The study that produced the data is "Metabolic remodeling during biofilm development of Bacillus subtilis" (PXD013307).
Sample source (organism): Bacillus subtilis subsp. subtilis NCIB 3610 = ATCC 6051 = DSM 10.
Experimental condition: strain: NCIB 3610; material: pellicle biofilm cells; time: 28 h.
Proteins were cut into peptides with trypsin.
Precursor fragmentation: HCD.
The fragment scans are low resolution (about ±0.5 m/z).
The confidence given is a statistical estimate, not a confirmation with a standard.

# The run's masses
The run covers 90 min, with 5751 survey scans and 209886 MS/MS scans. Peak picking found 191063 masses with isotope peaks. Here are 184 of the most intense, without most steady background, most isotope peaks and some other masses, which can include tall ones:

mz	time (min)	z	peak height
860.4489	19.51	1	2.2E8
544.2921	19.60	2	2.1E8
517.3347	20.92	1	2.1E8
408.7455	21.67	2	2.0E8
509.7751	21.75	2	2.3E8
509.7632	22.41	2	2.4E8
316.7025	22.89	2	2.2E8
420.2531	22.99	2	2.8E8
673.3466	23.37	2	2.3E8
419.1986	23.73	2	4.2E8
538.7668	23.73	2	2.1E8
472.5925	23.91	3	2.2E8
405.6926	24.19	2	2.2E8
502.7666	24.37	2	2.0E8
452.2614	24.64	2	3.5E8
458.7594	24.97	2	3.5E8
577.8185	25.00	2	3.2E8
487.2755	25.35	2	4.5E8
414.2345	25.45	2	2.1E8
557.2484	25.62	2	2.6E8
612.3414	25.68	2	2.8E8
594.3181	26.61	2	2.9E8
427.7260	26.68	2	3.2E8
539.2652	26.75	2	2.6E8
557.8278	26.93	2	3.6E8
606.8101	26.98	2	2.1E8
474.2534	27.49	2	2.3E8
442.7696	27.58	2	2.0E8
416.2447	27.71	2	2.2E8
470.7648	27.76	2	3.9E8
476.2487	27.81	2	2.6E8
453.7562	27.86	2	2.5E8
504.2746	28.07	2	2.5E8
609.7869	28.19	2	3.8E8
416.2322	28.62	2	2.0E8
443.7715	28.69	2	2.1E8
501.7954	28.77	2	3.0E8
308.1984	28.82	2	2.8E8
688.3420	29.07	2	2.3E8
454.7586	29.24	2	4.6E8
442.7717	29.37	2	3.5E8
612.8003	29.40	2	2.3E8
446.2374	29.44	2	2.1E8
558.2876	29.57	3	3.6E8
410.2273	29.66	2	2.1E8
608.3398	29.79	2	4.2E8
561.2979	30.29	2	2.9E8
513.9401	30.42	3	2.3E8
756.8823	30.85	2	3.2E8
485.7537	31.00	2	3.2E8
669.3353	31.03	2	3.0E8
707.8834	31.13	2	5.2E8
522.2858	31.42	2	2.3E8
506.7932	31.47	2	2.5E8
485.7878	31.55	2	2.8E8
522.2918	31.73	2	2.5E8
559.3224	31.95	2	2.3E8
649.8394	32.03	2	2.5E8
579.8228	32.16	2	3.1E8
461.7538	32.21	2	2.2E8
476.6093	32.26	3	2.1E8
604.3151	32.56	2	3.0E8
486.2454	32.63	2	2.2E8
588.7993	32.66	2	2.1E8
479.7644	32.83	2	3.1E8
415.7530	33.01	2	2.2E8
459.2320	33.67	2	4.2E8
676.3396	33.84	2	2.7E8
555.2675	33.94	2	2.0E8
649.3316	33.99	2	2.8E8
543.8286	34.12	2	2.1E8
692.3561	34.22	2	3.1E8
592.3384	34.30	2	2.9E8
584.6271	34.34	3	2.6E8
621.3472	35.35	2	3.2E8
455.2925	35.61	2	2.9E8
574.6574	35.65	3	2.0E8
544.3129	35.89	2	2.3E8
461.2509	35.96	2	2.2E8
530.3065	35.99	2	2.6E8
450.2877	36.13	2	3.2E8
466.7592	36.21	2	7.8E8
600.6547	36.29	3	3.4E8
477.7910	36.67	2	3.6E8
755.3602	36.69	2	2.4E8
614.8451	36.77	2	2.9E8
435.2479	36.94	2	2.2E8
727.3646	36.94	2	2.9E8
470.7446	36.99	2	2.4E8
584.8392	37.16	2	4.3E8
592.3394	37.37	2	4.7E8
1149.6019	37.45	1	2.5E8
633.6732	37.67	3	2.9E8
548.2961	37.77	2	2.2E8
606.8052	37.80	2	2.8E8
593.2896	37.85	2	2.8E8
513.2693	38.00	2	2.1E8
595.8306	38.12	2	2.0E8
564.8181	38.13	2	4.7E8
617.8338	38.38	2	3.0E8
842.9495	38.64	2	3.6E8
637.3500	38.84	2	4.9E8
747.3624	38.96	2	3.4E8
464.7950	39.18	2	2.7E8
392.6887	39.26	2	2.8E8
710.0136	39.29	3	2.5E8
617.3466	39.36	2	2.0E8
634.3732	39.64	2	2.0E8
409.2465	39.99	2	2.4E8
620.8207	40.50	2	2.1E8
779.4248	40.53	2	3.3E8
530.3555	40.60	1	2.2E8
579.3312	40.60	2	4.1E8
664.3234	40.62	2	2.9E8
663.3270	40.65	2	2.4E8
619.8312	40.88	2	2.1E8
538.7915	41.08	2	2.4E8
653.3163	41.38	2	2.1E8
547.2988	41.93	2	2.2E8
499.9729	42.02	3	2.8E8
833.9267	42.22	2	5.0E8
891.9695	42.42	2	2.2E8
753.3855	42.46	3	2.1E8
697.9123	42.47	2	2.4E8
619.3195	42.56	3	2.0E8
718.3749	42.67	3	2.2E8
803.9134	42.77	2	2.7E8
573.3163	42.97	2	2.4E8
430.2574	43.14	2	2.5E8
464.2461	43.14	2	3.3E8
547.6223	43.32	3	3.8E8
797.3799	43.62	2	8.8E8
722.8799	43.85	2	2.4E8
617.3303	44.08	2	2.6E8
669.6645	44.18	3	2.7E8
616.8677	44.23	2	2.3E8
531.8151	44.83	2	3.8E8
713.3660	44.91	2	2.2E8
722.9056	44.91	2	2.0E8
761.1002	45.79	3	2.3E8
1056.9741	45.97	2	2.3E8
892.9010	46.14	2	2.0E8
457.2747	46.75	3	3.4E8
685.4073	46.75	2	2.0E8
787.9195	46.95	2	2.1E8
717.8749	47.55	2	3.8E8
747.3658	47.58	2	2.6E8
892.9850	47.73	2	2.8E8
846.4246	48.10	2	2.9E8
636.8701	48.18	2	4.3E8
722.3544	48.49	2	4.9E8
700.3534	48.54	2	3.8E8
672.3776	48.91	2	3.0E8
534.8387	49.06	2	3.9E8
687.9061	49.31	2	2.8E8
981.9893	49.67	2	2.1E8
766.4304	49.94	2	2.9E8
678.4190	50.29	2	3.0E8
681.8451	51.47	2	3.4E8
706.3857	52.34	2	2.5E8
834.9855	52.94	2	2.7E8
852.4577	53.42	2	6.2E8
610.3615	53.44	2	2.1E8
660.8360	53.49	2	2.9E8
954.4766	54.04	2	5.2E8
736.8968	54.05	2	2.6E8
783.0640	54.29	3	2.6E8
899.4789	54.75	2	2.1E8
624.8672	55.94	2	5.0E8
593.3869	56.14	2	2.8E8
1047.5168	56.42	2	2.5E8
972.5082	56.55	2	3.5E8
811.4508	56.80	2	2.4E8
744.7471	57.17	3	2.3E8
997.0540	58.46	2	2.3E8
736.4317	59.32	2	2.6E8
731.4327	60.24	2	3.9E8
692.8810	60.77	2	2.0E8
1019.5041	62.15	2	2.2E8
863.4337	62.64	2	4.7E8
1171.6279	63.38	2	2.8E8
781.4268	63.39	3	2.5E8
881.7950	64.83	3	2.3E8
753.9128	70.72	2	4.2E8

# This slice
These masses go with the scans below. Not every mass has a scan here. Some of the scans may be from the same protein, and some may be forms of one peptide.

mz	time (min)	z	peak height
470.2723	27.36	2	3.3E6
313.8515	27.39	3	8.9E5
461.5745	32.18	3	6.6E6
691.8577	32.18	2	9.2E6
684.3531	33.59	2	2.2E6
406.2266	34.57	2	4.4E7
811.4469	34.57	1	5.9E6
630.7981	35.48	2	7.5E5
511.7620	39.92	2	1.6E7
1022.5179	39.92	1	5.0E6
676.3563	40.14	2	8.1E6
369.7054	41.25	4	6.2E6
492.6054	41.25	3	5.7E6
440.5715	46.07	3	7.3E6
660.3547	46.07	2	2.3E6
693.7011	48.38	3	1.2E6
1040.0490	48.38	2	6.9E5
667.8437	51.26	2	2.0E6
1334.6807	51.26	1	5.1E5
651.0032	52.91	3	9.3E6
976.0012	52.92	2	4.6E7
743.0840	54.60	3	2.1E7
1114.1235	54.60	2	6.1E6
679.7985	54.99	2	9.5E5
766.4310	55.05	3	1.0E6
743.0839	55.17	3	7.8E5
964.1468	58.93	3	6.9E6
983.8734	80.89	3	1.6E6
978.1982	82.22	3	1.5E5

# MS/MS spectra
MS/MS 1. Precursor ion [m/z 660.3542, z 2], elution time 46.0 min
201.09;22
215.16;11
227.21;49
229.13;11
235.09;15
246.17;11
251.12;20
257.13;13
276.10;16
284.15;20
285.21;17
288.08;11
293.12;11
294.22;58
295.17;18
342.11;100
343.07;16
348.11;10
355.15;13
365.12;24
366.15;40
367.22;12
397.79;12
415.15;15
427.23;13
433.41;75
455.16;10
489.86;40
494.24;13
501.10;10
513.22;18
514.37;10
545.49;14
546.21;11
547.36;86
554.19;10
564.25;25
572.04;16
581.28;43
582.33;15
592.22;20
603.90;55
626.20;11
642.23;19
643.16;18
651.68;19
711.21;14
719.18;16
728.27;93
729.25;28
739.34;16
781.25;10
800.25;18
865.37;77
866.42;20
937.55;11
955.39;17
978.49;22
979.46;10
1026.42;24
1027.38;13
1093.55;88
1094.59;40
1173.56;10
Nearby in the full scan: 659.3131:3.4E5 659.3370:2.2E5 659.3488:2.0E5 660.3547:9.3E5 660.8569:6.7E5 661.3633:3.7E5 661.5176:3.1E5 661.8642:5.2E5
Possible sequences: {"LIDLHFSEAFK": 0.99}
From: 2,3-diketo-5-methylthiopentyl-1-phosphate enolase (mtnW, O31666)
Annotation: 294.22 is y2 +FK; 365.12 is y3 +A; 494.24 is y4 +E; 581.28 is y5 +S; 728.27 is y6 +F; 865.37 is y7 +H; 433.41 is y7²⁺; 978.49 is y8 +L; 489.86 is y8²⁺; 1093.55 is y9 +D; 547.36 is y9²⁺; 603.90 is y10²⁺ +I; 227.21 is b2 +LI; 342.11 is b3 +D; 455.16 is b4 +L; 592.22 is b5 +H; 739.34 is b6 +F; 955.39 is b8 +SE; 1026.42 is b9 +A; 1173.56 is b10 +F; 276.10 is y2-H2O; 348.11 is y3-NH3; 564.25 is y5-NH3; 427.23 is a4; 582.33 is y5+i; 729.25 is y6+i; 866.42 is y7+i; 979.46 is y8+i; 1027.38 is b9+i; 1094.59 is y9+i

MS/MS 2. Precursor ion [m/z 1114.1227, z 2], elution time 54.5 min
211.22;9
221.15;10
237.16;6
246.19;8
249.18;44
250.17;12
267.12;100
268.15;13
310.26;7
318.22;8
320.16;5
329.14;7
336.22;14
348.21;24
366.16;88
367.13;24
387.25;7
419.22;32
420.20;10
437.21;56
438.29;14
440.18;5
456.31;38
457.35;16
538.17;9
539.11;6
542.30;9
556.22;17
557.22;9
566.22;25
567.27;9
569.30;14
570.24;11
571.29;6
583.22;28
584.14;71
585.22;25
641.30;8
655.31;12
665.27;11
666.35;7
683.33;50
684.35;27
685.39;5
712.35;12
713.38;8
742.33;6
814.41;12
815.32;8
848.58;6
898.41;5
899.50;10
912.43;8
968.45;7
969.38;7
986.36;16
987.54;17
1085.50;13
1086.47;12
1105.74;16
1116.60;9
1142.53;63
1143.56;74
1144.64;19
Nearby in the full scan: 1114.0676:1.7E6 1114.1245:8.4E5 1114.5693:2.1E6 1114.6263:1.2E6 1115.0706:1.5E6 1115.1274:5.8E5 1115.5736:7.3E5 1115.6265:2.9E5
Possible sequences: {"KAEQIATGLTVGSWTDLPLVK": 0.90}
From: 2,3-diketo-5-methylthiopentyl-1-phosphate enolase (mtnW, O31666)
Annotation: 246.19 is y2 +VK; 456.31 is y4 +PL; 569.30 is y5 +L; 329.14 is b3 +KAE; 641.30 is b6 +QIA; 742.33 is b7 +T; 912.43 is b9 +GL; 440.18 is b4-NH3; 542.30 is a5

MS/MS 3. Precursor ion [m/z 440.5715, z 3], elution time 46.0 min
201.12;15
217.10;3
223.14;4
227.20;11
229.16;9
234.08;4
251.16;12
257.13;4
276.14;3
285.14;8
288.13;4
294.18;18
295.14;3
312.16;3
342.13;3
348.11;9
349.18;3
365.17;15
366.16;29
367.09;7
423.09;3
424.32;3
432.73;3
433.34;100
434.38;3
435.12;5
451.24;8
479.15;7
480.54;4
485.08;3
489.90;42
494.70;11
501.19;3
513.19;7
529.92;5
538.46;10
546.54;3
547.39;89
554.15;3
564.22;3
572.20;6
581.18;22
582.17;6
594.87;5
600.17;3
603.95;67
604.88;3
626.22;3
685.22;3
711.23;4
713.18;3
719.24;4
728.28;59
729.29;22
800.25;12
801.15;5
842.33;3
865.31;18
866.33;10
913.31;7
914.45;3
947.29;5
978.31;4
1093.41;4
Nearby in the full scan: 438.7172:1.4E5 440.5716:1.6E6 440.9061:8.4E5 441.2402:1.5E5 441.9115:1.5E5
Same neutral mass as scan 1, at another charge and at about the same time. Shared peaks include scan 1's y6, y7, y7²⁺, y8, y8²⁺, y9, y9²⁺ and y10²⁺.
Possible sequences: {"LIDLHFSEAFK": 0.99}
From: 2,3-diketo-5-methylthiopentyl-1-phosphate enolase (mtnW, O31666)
Annotation: 294.18 is y2 +FK; 365.17 is y3 +A; 581.18 is y5 +SE; 728.28 is y6 +F; 865.31 is y7 +H; 433.34 is y7²⁺; 978.31 is y8 +L; 489.90 is y8²⁺; 1093.41 is y9 +D; 547.39 is y9²⁺; 603.95 is y10²⁺ +I; 227.20 is b2 +LI; 342.13 is b3 +D; 276.14 is y2-H2O; 348.11 is y3-NH3; 538.46 is y9-H2O²⁺; 582.17 is y5+i; 729.29 is y6+i; 866.33 is y7+i

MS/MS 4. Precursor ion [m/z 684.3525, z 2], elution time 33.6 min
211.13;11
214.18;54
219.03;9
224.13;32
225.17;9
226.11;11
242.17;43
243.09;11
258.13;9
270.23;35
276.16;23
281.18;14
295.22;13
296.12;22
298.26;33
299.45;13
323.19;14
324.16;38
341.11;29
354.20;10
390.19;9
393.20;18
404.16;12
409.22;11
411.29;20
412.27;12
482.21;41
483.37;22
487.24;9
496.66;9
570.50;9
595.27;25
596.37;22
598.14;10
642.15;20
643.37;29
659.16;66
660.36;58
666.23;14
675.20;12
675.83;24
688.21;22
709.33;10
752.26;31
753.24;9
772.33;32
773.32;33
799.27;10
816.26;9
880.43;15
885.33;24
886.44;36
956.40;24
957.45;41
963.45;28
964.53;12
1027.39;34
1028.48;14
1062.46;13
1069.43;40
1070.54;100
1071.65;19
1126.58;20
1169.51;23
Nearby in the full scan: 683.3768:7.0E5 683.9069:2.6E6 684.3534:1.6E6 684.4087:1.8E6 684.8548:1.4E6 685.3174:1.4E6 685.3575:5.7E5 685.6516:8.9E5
Possible sequences: {"QLVFQSNM[Oxidation]SGLK": 0.90}
From: 2-isopropylmalate synthase (leuA, P94565)
Annotation: 404.16 is y4; 752.26 is y7 +SNM[Oxidation]; 880.43 is y8 +Q; 1027.39 is y9 +F; 1126.58 is y10 +V; 242.17 is b2 +QL; 341.11 is b3 +V; 224.13 is b2-H2O; 323.19 is b3-H2O; 598.14 is b5-H2O; 799.27 is b7-H2O; 214.18 is a2; 324.16 is b3-NH3 or y6-H2O²⁺; 753.24 is y7+i; 1028.48 is y9+i

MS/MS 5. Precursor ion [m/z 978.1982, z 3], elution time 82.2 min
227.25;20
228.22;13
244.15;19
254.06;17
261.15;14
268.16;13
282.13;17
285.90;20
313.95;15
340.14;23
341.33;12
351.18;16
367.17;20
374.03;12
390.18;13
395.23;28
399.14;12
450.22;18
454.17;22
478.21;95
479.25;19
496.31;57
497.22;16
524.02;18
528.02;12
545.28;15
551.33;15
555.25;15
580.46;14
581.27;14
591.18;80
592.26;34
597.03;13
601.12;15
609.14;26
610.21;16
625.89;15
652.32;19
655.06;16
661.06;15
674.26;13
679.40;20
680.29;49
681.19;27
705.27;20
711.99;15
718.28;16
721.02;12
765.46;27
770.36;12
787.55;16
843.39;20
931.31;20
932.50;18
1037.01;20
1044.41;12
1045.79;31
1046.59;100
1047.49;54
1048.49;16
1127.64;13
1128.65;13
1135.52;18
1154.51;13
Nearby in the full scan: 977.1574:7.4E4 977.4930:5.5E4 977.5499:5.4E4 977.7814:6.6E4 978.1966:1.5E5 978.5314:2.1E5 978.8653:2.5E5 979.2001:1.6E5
Possible sequences: {"[Gln->pyro-Glu]-QAVITIAYPEINFSQDIPALLTTVFGK": 0.99}
From: 2,3-diketo-5-methylthiopentyl-1-phosphate enolase (mtnW, O31666)
Annotation: 351.18 is y3 +FGK; 450.22 is y4 +V; 551.33 is y5 +T; 652.32 is y6 +T; 765.46 is y7 +L; 1046.59 is y10 +PAL; 524.02 is y10²⁺; 580.46 is y11²⁺ +I; 1045.79 is y19²⁺; 282.13 is b3 +[Gln->pyro-Glu]-QAV; 395.23 is b4 +I; 496.31 is b5 +T; 680.29 is b7 +IA; 843.39 is b8 +Y; 478.21 is b5-H2O; 254.06 is a3; 367.17 is a4; 497.22 is b5+i; 681.19 is b7+i; 1047.49 is y10+i

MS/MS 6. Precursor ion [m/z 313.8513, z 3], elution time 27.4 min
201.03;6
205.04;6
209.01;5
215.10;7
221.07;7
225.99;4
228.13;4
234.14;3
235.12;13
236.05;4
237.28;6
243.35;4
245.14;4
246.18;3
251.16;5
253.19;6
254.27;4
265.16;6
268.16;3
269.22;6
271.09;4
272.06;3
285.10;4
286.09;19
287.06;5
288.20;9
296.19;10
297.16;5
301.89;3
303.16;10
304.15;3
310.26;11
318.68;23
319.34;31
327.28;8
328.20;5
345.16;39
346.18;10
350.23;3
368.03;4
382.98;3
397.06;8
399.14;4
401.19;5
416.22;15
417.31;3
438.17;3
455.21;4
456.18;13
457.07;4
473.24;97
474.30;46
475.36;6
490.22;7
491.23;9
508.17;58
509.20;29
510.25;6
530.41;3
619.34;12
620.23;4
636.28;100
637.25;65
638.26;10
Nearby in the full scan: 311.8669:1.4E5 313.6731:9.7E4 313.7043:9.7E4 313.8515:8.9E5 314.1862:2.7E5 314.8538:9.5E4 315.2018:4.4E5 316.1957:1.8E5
Possible sequences: {"FGVYGIRK": 0.99}
From: 2,3-diketo-5-methylthiopentyl-1-phosphate enolase (mtnW, O31666)
Annotation: 303.16 is y2 +RK; 416.22 is y3 +I; 473.24 is y4 +G; 636.28 is y5 +Y; 318.68 is y5²⁺; 205.04 is b2 +FG; 319.34 is b6²⁺; 456.18 is y4-NH3; 286.09 is b3-H2O or y2-NH3; 310.26 is b6-H2O²⁺ or y5-NH3²⁺; 619.34 is y5-NH3 or b6-H2O; 417.31 is y3+i; 457.07 is y4-NH3+i

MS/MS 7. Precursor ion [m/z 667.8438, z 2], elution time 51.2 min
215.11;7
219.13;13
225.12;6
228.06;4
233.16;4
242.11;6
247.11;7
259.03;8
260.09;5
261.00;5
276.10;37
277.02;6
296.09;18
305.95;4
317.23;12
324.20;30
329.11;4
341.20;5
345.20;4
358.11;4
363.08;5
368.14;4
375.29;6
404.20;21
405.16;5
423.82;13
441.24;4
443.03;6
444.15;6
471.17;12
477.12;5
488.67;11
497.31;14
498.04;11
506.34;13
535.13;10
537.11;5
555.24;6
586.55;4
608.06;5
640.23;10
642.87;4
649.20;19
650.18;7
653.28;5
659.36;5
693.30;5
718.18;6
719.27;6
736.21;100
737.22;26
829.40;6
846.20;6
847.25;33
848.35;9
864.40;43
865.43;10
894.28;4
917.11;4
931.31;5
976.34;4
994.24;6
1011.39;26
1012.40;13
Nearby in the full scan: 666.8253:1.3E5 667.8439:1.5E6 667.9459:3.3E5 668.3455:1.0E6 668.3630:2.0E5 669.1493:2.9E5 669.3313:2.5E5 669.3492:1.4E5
Possible sequences: {"[Gln->pyro-Glu]-QLVFQSNMSGLK": 0.99}
From: 2-isopropylmalate synthase (leuA, P94565)
Annotation: 317.23 is y3 +GLK; 404.20 is y4 +S; 535.13 is y5 +M; 649.20 is y6 +N; 736.21 is y7 +S; 864.40 is y8 +Q; 1011.39 is y9 +F; 506.34 is y9²⁺; 225.12 is b2 +[Gln->pyro-Glu]-QL; 324.20 is b3 +V; 471.17 is b4 +F; 931.31 is b8; 242.11 is y2-H2O; 718.18 is y7-H2O; 719.27 is y7-NH3; 847.25 is y8-NH3; 423.82 is y8-H2O²⁺; 497.31 is y9-H2O²⁺; 296.09 is a3; 405.16 is y4+i; 650.18 is y6+i; 737.22 is y7+i; 848.35 is y8-NH3+i; 865.43 is y8+i; 1012.40 is y9+i

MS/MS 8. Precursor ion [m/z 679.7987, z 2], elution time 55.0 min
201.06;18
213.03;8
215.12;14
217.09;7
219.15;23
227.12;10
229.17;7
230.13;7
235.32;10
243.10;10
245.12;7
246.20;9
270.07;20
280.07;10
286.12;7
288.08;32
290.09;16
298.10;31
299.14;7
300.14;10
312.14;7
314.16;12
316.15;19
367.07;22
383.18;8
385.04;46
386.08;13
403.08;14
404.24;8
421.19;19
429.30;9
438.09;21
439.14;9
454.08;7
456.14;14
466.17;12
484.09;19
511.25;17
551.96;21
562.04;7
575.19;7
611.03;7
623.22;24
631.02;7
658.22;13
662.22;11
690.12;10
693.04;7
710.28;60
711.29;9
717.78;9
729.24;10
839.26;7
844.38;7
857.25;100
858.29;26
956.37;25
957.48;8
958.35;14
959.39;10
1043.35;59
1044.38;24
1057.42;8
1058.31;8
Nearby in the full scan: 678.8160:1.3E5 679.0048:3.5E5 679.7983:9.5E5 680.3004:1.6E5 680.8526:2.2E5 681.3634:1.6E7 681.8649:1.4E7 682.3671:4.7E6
Possible sequences: {"EWSVFSAMMDR": 0.99}
From: Putative DNA-binding protein YwzG (ywzG, C0H3S6)
Annotation: 290.09 is y2 +DR; 421.19 is y3 +M; 623.22 is y5 +AM; 312.14 is y5²⁺; 710.28 is y6 +S; 857.25 is y7 +F; 429.30 is y7²⁺; 956.37 is y8 +V; 1043.35 is y9 +S; 316.15 is b2 +EW; 403.08 is b3 +S; 839.26 is y7-H2O; 298.10 is b2-H2O; 385.04 is b3-H2O; 484.09 is b4-H2O; 288.08 is a2; 386.08 is b3-H2O+i; 711.29 is y6+i; 858.29 is y7+i; 957.48 is y8+i; 1044.38 is y9+i

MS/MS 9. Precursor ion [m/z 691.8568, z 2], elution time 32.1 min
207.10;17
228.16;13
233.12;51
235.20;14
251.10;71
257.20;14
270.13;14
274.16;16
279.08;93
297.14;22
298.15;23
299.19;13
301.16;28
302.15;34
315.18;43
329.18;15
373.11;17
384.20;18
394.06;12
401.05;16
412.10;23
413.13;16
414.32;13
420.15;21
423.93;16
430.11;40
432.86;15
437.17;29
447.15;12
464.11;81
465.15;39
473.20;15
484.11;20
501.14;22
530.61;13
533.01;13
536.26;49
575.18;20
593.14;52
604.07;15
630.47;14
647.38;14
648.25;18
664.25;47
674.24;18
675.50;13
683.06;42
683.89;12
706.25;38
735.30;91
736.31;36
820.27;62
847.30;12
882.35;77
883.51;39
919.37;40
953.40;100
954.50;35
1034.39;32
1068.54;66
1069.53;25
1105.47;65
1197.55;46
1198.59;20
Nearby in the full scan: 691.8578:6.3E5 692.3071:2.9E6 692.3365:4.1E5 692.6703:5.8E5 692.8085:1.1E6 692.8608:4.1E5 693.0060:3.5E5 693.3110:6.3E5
Possible sequences: {"KGEDAFAQVYVR": 0.99}
From: 2-isopropylmalate synthase (leuA, P94565)
Annotation: 274.16 is y2 +VR; 437.17 is y3 +Y; 536.26 is y4 +V; 664.25 is y5 +Q; 735.30 is y6 +A; 882.35 is y7 +F; 953.40 is y8 +A; 1068.54 is y9 +D; 1197.55 is y10 +E; 315.18 is b3 +KGE; 430.11 is b4 +D; 501.14 is b5 +A; 648.25 is b6 +F; 847.30 is b8 +AQ; 420.15 is y3-NH3; 297.14 is b3-H2O; 298.15 is b3-NH3; 412.10 is b4-H2O; 484.11 is b5-NH3; 473.20 is a5; 683.06 is precursor-H2O²⁺; 736.31 is y6+i; 883.51 is y7+i; 954.50 is y8+i; 1069.53 is y9+i; 1198.59 is y10+i

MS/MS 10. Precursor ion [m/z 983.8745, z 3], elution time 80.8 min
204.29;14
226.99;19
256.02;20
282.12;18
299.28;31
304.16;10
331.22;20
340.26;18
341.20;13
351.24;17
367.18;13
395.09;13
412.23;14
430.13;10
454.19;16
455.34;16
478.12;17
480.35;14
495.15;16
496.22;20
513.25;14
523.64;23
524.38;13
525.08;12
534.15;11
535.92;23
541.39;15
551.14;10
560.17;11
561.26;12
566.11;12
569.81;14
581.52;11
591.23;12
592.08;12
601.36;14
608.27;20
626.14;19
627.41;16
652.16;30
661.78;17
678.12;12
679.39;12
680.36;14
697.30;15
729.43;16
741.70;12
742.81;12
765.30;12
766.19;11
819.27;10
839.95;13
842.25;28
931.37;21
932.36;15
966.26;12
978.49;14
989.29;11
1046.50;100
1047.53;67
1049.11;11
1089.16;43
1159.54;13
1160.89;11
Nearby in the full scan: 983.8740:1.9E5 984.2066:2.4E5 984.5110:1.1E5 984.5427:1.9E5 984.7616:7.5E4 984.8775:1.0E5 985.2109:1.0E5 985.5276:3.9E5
Relative to scan 5, the neutral mass is about 17.03 Da heavier. The peaks in common include scan 5's y3, y5, y6, y7 and y10. Shifted by that mass: that scan's b3 to 299.28, b4 to 412.23, b5 to 513.25, b7 to 697.30.
Possible sequences: {"QAVITIAYPEINFSQDIPALLTTVFGK": 0.99}
From: 2,3-diketo-5-methylthiopentyl-1-phosphate enolase (mtnW, O31666)
Annotation: 351.24 is y3 +FGK; 551.14 is y5 +TV; 652.16 is y6 +T; 765.30 is y7 +L; 1046.50 is y10 +PAL; 1159.54 is y11 +I; 299.28 is b3 +QAV; 412.23 is b4 +I; 513.25 is b5 +T; 626.14 is b6 +I; 697.30 is b7 +A; 534.15 is y5-NH3; 395.09 is b4-NH3; 495.15 is b5-H2O; 496.22 is b5-NH3; 608.27 is b6-H2O; 679.39 is b7-H2O; 680.36 is b7-NH3; 1047.53 is y10+i

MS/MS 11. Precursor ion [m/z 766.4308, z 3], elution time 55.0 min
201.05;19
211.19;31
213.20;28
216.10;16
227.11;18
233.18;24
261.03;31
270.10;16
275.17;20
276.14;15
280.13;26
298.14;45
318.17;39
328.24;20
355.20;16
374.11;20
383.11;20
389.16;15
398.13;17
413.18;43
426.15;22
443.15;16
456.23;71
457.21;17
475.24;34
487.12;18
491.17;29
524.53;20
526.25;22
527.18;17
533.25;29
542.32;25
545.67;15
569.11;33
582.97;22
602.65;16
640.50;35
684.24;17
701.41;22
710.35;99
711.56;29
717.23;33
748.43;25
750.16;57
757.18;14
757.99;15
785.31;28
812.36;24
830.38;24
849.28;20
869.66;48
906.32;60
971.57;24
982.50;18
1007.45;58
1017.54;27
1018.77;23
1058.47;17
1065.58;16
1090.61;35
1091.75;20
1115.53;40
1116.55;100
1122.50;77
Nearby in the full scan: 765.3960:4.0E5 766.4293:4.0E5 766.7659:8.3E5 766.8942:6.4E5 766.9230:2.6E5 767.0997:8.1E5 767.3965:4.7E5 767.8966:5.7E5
Relative to scan 2, this peptide measures about 70.04 Da heavier. Recurring here: that scan's y4 and y5. Moved by the same mass: that scan's b7 to 812.36, b9 to 982.50.
Possible sequences: {"K[Butyryl]AEQIATGLTVGSWTDLPLVK": 0.80, "something unlisted": 0.20}
From: 2,3-diketo-5-methylthiopentyl-1-phosphate enolase (mtnW, O31666), if the peptide is right
Annotation: 456.23 is y4; 569.11 is y5 +L; 684.24 is y6 +D; 785.31 is y7 +T; 971.57 is y8 +W; 1058.47 is y9 +S; 1115.53 is y10 +G; 270.10 is b2 +K[Butyryl]A; 640.50 is b5 +EQI; 812.36 is b7 +AT; 982.50 is b9 +GL; 542.32 is b10²⁺ +T; 757.18 is b14²⁺; 533.25 is b10-H2O²⁺; 582.97 is b11-H2O²⁺; 1017.54 is b19-H2O²⁺; 457.21 is y4+i

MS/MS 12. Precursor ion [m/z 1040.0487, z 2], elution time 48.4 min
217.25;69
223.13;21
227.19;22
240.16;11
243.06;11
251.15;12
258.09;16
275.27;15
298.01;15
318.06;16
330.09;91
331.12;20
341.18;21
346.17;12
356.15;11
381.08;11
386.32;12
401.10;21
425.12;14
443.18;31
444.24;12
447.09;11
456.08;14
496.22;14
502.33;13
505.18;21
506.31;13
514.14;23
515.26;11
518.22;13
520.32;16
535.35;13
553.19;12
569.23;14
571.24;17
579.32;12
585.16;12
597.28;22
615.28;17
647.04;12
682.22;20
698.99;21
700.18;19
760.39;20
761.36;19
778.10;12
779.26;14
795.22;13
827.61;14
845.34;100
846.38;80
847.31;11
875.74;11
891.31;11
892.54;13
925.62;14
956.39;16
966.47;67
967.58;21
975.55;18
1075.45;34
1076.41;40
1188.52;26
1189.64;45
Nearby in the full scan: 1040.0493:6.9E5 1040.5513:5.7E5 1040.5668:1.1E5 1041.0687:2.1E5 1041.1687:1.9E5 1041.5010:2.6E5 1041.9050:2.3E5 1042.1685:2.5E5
Possible sequences: {"SELLATYLLTEPGADTEKK": 0.99}
From: 2,3-diketo-5-methylthiopentyl-1-phosphate enolase (mtnW, O31666)
Annotation: 275.27 is y2 +KK; 505.18 is y4 +TE; 845.34 is y8; 1075.45 is y10 +TE; 1188.52 is y11 +L; 330.09 is b3 +SEL; 443.18 is b4 +L; 514.14 is b5 +A; 615.28 is b6 +T; 891.31 is b8 +YL; 258.09 is y2-NH3; 956.39 is y9-H2O; 425.12 is b4-H2O; 496.22 is b5-H2O; 597.28 is b6-H2O; 760.39 is b7-H2O; 444.24 is b4+i

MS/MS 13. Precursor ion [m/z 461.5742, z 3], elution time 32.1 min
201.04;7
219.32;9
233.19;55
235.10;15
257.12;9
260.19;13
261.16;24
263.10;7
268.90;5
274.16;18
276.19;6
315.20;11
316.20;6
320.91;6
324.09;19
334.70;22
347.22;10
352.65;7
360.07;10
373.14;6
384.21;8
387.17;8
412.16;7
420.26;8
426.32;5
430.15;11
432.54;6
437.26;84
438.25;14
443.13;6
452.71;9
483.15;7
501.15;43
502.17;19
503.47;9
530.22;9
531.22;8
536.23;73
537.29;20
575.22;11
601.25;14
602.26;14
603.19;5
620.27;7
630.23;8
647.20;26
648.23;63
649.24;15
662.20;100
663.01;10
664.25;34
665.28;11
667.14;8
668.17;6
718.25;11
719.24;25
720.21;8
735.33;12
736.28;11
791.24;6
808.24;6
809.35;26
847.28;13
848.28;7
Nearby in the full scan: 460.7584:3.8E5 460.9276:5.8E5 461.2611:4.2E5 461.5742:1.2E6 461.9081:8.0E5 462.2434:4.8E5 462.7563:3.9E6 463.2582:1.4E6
Same neutral mass as scan 9, at another charge and at about the same time. The peaks in common include scan 9's b5, b6, b8, y2, y3, y4, y5 and y6.
Possible sequences: {"KGEDAFAQVYVR": 0.99}
From: 2-isopropylmalate synthase (leuA, P94565)
Annotation: 274.16 is y2 +VR; 437.26 is y3 +Y; 536.23 is y4 +V; 664.25 is y5 +Q; 735.33 is y6 +A; 315.20 is b3 +KGE; 430.15 is b4 +D; 501.15 is b5 +A; 648.23 is b6 +F; 719.24 is b7 +A; 360.07 is b7²⁺; 847.28 is b8 +Q; 257.12 is y2-NH3; 412.16 is b4-H2O; 483.15 is b5-H2O; 630.23 is b6-H2O; 438.25 is y3+i; 502.17 is b5+i; 537.29 is y4+i; 649.24 is b6+i; 665.28 is y5+i; 720.21 is b7+i; 848.28 is b8+i

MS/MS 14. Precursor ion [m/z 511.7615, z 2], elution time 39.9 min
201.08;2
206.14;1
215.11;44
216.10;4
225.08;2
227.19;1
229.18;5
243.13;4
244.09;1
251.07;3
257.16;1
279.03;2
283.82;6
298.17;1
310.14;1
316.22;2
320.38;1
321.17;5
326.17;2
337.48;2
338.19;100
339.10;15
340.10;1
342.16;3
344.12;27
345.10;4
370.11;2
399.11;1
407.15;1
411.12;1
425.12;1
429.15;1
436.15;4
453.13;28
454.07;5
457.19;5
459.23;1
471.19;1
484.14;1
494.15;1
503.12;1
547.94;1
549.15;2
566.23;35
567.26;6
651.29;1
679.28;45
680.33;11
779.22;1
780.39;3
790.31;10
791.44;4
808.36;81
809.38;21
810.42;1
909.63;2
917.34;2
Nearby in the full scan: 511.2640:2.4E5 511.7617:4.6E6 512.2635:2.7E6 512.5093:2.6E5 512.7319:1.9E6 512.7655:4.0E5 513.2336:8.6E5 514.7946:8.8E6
Possible sequences: {"DVELLDYR": 0.99}
From: 2-isopropylmalate synthase (leuA, P94565)
Annotation: 338.19 is y2 +YR; 453.13 is y3 +D; 566.23 is y4 +L; 283.82 is y4²⁺; 679.28 is y5 +L; 808.36 is y6 +E; 215.11 is b2 +DV; 344.12 is b3 +E; 457.19 is b4 +L; 321.17 is y2-NH3; 436.15 is y3-NH3; 790.31 is y6-H2O; 326.17 is b3-H2O; 454.07 is y3+i; 567.26 is y4+i; 680.33 is y5+i; 809.38 is y6+i

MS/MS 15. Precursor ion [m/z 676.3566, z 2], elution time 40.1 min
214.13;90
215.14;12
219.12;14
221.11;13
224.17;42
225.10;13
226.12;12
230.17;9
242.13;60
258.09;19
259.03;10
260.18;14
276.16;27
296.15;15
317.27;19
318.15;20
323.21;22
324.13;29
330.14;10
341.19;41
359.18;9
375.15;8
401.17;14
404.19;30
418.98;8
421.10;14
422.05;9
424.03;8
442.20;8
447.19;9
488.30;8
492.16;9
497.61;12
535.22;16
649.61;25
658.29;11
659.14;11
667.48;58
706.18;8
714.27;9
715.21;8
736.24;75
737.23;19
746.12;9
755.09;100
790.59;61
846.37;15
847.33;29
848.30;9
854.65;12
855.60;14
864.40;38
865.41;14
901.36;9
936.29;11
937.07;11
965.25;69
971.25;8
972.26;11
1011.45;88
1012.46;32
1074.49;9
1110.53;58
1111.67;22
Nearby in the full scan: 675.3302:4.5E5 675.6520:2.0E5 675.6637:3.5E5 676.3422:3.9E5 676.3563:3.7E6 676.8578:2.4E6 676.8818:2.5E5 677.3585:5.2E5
Compared with scan 4, the neutral mass is about 15.99 Da lighter. The peaks in common include that scan's b2, b3 and y4. Shifted by that mass: scan 4's y7 to 736.24, y8 to 864.40, y9 to 1011.45, y10 to 1110.53.
Possible sequences: {"QLVFQSNMSGLK": 0.99}
From: 2-isopropylmalate synthase (leuA, P94565)
Annotation: 260.18 is y2 +LK; 317.27 is y3 +G; 404.19 is y4 +S; 535.22 is y5 +M; 736.24 is y7 +SN; 864.40 is y8 +Q; 1011.45 is y9 +F; 1110.53 is y10 +V; 242.13 is b2 +QL; 341.19 is b3 +V; 488.30 is b4 +F; 846.37 is y8-H2O; 847.33 is y8-NH3; 224.17 is b2-H2O; 323.21 is b3-H2O; 324.13 is b3-NH3; 1074.49 is b10-H2O; 214.13 is a2; 667.48 is precursor-H2O²⁺; 737.23 is y7+i; 848.30 is y8-NH3+i; 865.41 is y8+i; 1012.46 is y9+i; 1111.67 is y10+i

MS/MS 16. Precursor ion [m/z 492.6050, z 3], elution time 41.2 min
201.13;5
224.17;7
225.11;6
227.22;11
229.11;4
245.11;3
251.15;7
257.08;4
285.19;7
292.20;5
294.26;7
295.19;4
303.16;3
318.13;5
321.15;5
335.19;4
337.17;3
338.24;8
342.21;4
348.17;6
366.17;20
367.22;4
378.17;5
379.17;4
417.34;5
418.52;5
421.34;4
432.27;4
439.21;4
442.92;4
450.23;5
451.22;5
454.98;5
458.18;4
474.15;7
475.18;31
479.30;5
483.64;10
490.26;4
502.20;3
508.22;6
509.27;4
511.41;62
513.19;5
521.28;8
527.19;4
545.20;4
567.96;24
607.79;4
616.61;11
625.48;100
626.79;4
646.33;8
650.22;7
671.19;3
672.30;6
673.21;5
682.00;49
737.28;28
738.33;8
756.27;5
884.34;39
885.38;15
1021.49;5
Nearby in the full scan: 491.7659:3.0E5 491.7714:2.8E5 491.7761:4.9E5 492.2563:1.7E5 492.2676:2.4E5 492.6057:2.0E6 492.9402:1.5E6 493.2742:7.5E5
Relative to scan 1, the neutral mass is about 156.10 Da heavier. Recurring here: scan 1's b2 and b3. Moved by the same mass: scan 1's y2 to 450.23 (y3 here), y3 to 521.28 (y4 here), y4 to 650.22 (y5 here), y5 to 737.28 (y6 here), y6 to 884.34 (y7 here).
Possible sequences: {"LIDLHFSEAFKR": 0.99}
From: 2,3-diketo-5-methylthiopentyl-1-phosphate enolase (mtnW, O31666)
Annotation: 303.16 is y2 +KR; 450.23 is y3 +F; 521.28 is y4 +A; 650.22 is y5 +E; 737.28 is y6 +S; 884.34 is y7 +F; 1021.49 is y8 +H; 511.41 is y8²⁺; 567.96 is y9²⁺ +L; 625.48 is y10²⁺ +D; 682.00 is y11²⁺ +I; 227.22 is b2 +LI; 342.21 is b3 +D; 616.61 is y10-H2O²⁺ or y10-NH3²⁺; 738.33 is y6+i; 885.38 is y7+i

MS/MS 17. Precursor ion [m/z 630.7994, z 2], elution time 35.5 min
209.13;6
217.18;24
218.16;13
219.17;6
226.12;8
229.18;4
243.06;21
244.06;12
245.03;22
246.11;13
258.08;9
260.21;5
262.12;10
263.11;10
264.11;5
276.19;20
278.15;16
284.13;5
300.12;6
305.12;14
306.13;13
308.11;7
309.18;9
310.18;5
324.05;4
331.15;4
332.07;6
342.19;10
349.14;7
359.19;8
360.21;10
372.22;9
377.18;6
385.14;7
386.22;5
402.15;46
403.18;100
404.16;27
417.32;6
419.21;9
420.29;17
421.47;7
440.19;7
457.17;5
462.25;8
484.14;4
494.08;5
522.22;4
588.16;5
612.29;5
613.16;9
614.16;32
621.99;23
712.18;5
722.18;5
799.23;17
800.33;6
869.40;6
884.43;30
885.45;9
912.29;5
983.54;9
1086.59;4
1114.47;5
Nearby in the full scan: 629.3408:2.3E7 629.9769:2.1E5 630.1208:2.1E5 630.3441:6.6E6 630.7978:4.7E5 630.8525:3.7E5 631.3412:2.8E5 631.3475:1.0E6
Possible sequences: {"QGYISSYWEK": 0.90}
From: Putative DNA-binding protein YwzG (ywzG, C0H3S6)
Annotation: 276.19 is y2 +EK; 712.18 is y5 +SYW; 912.29 is y7 +IS; 349.14 is b3 +QGY; 258.08 is y2-H2O; 331.15 is b3-H2O; 332.07 is b3-NH3; 462.25 is y3 or b4; 799.23 is y6 or b7; 621.99 is precursor-H2O²⁺

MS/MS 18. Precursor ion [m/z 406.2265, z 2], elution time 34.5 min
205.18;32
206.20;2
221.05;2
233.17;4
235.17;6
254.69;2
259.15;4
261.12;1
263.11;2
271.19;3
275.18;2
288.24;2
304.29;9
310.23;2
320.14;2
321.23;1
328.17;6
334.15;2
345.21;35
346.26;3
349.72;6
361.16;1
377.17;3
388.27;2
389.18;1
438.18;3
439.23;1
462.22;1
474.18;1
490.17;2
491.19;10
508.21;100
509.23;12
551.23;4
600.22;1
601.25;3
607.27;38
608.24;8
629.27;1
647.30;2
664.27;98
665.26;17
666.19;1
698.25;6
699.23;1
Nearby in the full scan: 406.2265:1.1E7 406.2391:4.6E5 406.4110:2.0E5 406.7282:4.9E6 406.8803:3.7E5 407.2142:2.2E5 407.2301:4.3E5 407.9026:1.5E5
Compared with scan 6, the neutral mass is about 128.09 Da lighter. The peaks in common include that scan's b2. Shifted by that mass: scan 6's y3 to 288.24 (y2 here), y4 to 345.21 (y3 here), y5 to 508.21 (y4 here).
Possible sequences: {"FGVYGIR": 0.99}
From: 2,3-diketo-5-methylthiopentyl-1-phosphate enolase (mtnW, O31666)
Annotation: 288.24 is y2 +IR; 345.21 is y3 +G; 508.21 is y4 +Y; 607.27 is y5 +V; 664.27 is y6 +G; 205.18 is b2 +FG; 271.19 is y2-NH3; 328.17 is y3-NH3; 491.19 is y4-NH3; 647.30 is y6-NH3; 304.29 is b3 or y5²⁺; 509.23 is y4+i; 608.24 is y5+i; 665.26 is y6+i

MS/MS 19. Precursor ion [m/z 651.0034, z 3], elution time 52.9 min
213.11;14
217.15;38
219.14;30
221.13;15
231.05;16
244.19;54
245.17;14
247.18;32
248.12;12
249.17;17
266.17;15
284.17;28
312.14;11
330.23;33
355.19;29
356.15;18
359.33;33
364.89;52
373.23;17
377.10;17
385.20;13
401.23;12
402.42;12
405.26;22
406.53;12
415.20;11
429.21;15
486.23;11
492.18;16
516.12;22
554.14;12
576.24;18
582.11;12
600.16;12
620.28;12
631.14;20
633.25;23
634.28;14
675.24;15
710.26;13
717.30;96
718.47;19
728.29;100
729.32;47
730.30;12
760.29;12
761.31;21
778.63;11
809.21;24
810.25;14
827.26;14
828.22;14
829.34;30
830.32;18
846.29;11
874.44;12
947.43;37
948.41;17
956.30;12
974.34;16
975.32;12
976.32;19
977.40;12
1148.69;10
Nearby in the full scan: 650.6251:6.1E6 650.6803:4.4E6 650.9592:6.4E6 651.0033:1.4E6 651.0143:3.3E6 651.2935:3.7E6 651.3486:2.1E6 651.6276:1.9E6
Compared with scan 12, this peptide measures about 128.09 Da lighter. The peaks in common include scan 12's b3. Moved by the same mass: scan 12's y4 to 377.10 (y3 here), y8 to 717.30 (y7 here), y10 to 947.43 (y9 here).
Possible sequences: {"SELLATYLLTEPGADTEK": 0.99}
From: 2,3-diketo-5-methylthiopentyl-1-phosphate enolase (mtnW, O31666)
Annotation: 377.10 is y3 +TEK; 492.18 is y4 +D; 620.28 is y6 +GA; 717.30 is y7 +P; 359.33 is y7²⁺; 846.29 is y8 +E; 947.43 is y9 +T; 217.15 is b2 +SE; 330.23 is b3 +L; 312.14 is b3-H2O; 829.34 is b16-H2O²⁺ or y8-NH3; 718.47 is y7+i; 948.41 is y9+i

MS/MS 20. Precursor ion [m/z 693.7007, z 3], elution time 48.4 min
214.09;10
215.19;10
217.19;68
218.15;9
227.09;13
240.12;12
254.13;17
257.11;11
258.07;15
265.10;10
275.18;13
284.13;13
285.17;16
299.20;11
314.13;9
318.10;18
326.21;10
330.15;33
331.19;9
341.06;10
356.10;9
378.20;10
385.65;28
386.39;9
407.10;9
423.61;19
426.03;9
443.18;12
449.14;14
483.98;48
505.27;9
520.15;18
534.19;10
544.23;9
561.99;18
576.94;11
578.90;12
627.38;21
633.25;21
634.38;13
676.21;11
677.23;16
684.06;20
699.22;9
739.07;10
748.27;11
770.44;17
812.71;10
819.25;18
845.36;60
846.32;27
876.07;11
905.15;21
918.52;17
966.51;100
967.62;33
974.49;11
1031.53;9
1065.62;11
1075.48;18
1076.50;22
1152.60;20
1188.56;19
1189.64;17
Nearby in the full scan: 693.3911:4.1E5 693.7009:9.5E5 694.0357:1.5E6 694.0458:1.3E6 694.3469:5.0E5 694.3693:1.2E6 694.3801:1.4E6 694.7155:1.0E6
The same neutral mass as scan 12, at another charge and at about the same time. Shared peaks include scan 12's b3, b4, y2, y4, y8, y10 and y11.
Possible sequences: {"SELLATYLLTEPGADTEKK": 0.99}
From: 2,3-diketo-5-methylthiopentyl-1-phosphate enolase (mtnW, O31666)
Annotation: 275.18 is y2 +KK; 505.27 is y4 +TE; 748.27 is y7 +GAD; 845.36 is y8 +P; 974.49 is y9 +E; 1075.48 is y10 +T; 1188.56 is y11 +L; 217.19 is b2 +SE; 330.15 is b3 +L; 443.18 is b4 +L; 257.11 is y2-H2O; 544.23 is b10-H2O²⁺; 846.32 is y8+i; 1189.64 is y11+i

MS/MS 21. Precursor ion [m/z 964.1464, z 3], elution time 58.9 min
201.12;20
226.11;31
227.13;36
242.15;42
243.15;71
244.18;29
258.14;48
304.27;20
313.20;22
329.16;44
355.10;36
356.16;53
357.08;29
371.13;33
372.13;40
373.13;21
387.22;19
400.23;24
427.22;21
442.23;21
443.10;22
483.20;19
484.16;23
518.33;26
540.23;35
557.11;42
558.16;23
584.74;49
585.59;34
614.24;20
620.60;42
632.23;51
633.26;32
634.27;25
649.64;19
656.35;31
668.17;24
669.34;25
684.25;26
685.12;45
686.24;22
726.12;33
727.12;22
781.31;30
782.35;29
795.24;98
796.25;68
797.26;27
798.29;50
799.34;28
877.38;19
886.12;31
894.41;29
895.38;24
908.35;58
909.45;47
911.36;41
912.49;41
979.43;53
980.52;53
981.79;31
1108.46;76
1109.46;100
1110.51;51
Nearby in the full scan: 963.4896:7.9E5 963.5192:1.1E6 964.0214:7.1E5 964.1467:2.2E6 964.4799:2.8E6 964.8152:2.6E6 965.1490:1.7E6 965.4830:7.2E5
Possible sequences: {"NQENAQLIQEAATGAGSVEAIYNTLER": 0.99}
From: 2-isopropylmalate synthase (leuA, P94565)
Annotation: 518.33 is y4; 632.23 is y5 +N; 795.24 is y6 +Y; 908.35 is y7 +I; 979.43 is y8 +A; 1108.46 is y9 +E; 243.15 is b2 +NQ; 372.13 is b3 +E; 557.11 is b5 +NA; 685.12 is b6 +Q; 798.29 is b7 +L; 911.36 is b8 +I; 614.24 is y5-H2O; 668.17 is b6-NH3; 894.41 is b8-NH3; 686.24 is b6+i; 799.34 is b7+i

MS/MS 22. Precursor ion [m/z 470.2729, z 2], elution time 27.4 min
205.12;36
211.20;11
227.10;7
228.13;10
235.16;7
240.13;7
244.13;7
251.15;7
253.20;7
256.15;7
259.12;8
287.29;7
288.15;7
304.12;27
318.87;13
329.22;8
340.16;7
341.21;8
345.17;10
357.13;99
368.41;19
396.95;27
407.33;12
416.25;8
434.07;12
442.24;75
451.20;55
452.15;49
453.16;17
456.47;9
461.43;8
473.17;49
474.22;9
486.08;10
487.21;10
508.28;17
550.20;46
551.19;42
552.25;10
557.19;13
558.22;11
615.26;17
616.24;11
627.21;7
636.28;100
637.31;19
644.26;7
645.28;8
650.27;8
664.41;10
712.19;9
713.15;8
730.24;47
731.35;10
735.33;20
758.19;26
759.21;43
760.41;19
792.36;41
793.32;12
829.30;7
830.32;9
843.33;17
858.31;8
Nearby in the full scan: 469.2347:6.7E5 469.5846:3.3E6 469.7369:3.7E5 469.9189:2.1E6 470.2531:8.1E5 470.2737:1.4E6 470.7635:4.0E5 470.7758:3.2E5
Same neutral mass as scan 6, in a different charge state and at about the same time. The peaks in common include scan 6's b2, y3, y4, y5 and y5²⁺.
Possible sequences: {"FGVYGIRK": 0.99}
From: 2,3-diketo-5-methylthiopentyl-1-phosphate enolase (mtnW, O31666)
Annotation: 416.25 is y3 +IRK; 473.17 is y4 +G; 636.28 is y5 +Y; 318.87 is y5²⁺; 735.33 is y6 +V; 368.41 is y6²⁺; 792.36 is y7 +G; 205.12 is b2 +FG; 304.12 is b3 +V; 461.43 is precursor-H2O²⁺; 474.22 is y4+i

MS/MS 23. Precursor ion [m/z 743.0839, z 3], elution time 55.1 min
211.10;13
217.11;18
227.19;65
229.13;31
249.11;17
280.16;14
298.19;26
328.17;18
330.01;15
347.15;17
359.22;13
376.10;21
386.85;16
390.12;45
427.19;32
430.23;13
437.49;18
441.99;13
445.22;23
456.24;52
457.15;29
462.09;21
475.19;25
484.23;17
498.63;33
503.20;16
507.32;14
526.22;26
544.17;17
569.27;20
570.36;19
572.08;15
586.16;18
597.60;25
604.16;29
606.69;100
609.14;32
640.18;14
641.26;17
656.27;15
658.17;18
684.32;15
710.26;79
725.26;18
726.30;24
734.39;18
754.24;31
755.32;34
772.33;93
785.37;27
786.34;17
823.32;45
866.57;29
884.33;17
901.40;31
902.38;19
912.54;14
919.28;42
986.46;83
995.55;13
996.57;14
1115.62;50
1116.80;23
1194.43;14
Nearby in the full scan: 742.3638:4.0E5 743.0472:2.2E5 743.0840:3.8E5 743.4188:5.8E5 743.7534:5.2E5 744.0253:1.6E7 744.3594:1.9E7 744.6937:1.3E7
Same neutral mass as scan 2, at another charge. The peaks in common include that scan's b6, b9, y4 and y5.
Possible sequences: {"KAEQIATGLTVGSWTDLPLVK": 0.99}
From: 2,3-diketo-5-methylthiopentyl-1-phosphate enolase (mtnW, O31666)
Annotation: 359.22 is y3 +LVK; 456.24 is y4 +P; 569.27 is y5 +L; 684.32 is y6 +D; 785.37 is y7 +T; 1115.62 is y10 +GSW; 658.17 is y12²⁺ +TV; 641.26 is b6; 912.54 is b9 +TGL; 507.32 is b10²⁺ +T; 772.33 is b15²⁺; 725.26 is b7-NH3; 786.34 is y7+i; 1116.80 is y10+i

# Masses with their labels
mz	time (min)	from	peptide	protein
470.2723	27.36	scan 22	FGVYGIRK	mtnW
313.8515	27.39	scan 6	FGVYGIRK	mtnW
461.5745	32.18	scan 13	KGEDAFAQVYVR	leuA
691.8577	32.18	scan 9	KGEDAFAQVYVR	leuA
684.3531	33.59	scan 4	QLVFQSNM[Oxidation]SGLK	leuA
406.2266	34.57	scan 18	FGVYGIR	mtnW
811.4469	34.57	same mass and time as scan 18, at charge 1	FGVYGIR	mtnW
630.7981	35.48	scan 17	QGYISSYWEK	ywzG
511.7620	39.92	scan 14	DVELLDYR	leuA
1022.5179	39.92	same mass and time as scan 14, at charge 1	DVELLDYR	leuA
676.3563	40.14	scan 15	QLVFQSNMSGLK	leuA
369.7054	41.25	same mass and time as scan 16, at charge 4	LIDLHFSEAFKR	mtnW
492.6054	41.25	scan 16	LIDLHFSEAFKR	mtnW
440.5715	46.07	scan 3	LIDLHFSEAFK	mtnW
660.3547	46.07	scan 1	LIDLHFSEAFK	mtnW
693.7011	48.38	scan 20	SELLATYLLTEPGADTEKK	mtnW
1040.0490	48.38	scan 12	SELLATYLLTEPGADTEKK	mtnW
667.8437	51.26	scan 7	[Gln->pyro-Glu]-QLVFQSNMSGLK	leuA
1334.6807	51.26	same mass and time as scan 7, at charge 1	[Gln->pyro-Glu]-QLVFQSNMSGLK	leuA
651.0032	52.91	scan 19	SELLATYLLTEPGADTEK	mtnW
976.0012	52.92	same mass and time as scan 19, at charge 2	SELLATYLLTEPGADTEK	mtnW
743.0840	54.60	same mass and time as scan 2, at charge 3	KAEQIATGLTVGSWTDLPLVK	mtnW
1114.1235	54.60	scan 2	KAEQIATGLTVGSWTDLPLVK	mtnW
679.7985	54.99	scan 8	EWSVFSAMMDR	ywzG
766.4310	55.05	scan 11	K[Butyryl]AEQIATGLTVGSWTDLPLVK (uncertain)	mtnW, if the peptide is right
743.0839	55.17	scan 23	KAEQIATGLTVGSWTDLPLVK	mtnW
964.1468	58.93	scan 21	NQENAQLIQEAATGAGSVEAIYNTLER	leuA
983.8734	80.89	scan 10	QAVITIAYPEINFSQDIPALLTTVFGK	mtnW
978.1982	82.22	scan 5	[Gln->pyro-Glu]-QAVITIAYPEINFSQDIPALLTTVFGK	mtnW

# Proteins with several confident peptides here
- Scans 1, 2, 3, 5, 6, 10, 12, 16, 18, 19, 20, 22 and 23: 8 peptides of 2,3-diketo-5-methylthiopentyl-1-phosphate enolase (mtnW, O31666). These scans cover residues 2-40, 66-92, 101-112 and 119-126 of its 405 residues. Scan 11 may belong here too.
- Scans 4, 7, 9, 13, 14, 15 and 21: 4 peptides of 2-isopropylmalate synthase (leuA, P94565). These scans cover residues 413-439, 444-451, 457-468 and 500-511 of its 518 residues.
- Scans 8 and 17: 2 peptides of Putative DNA-binding protein YwzG (ywzG, C0H3S6). These scans cover residues 58-67 and 93-103 of its 112 residues.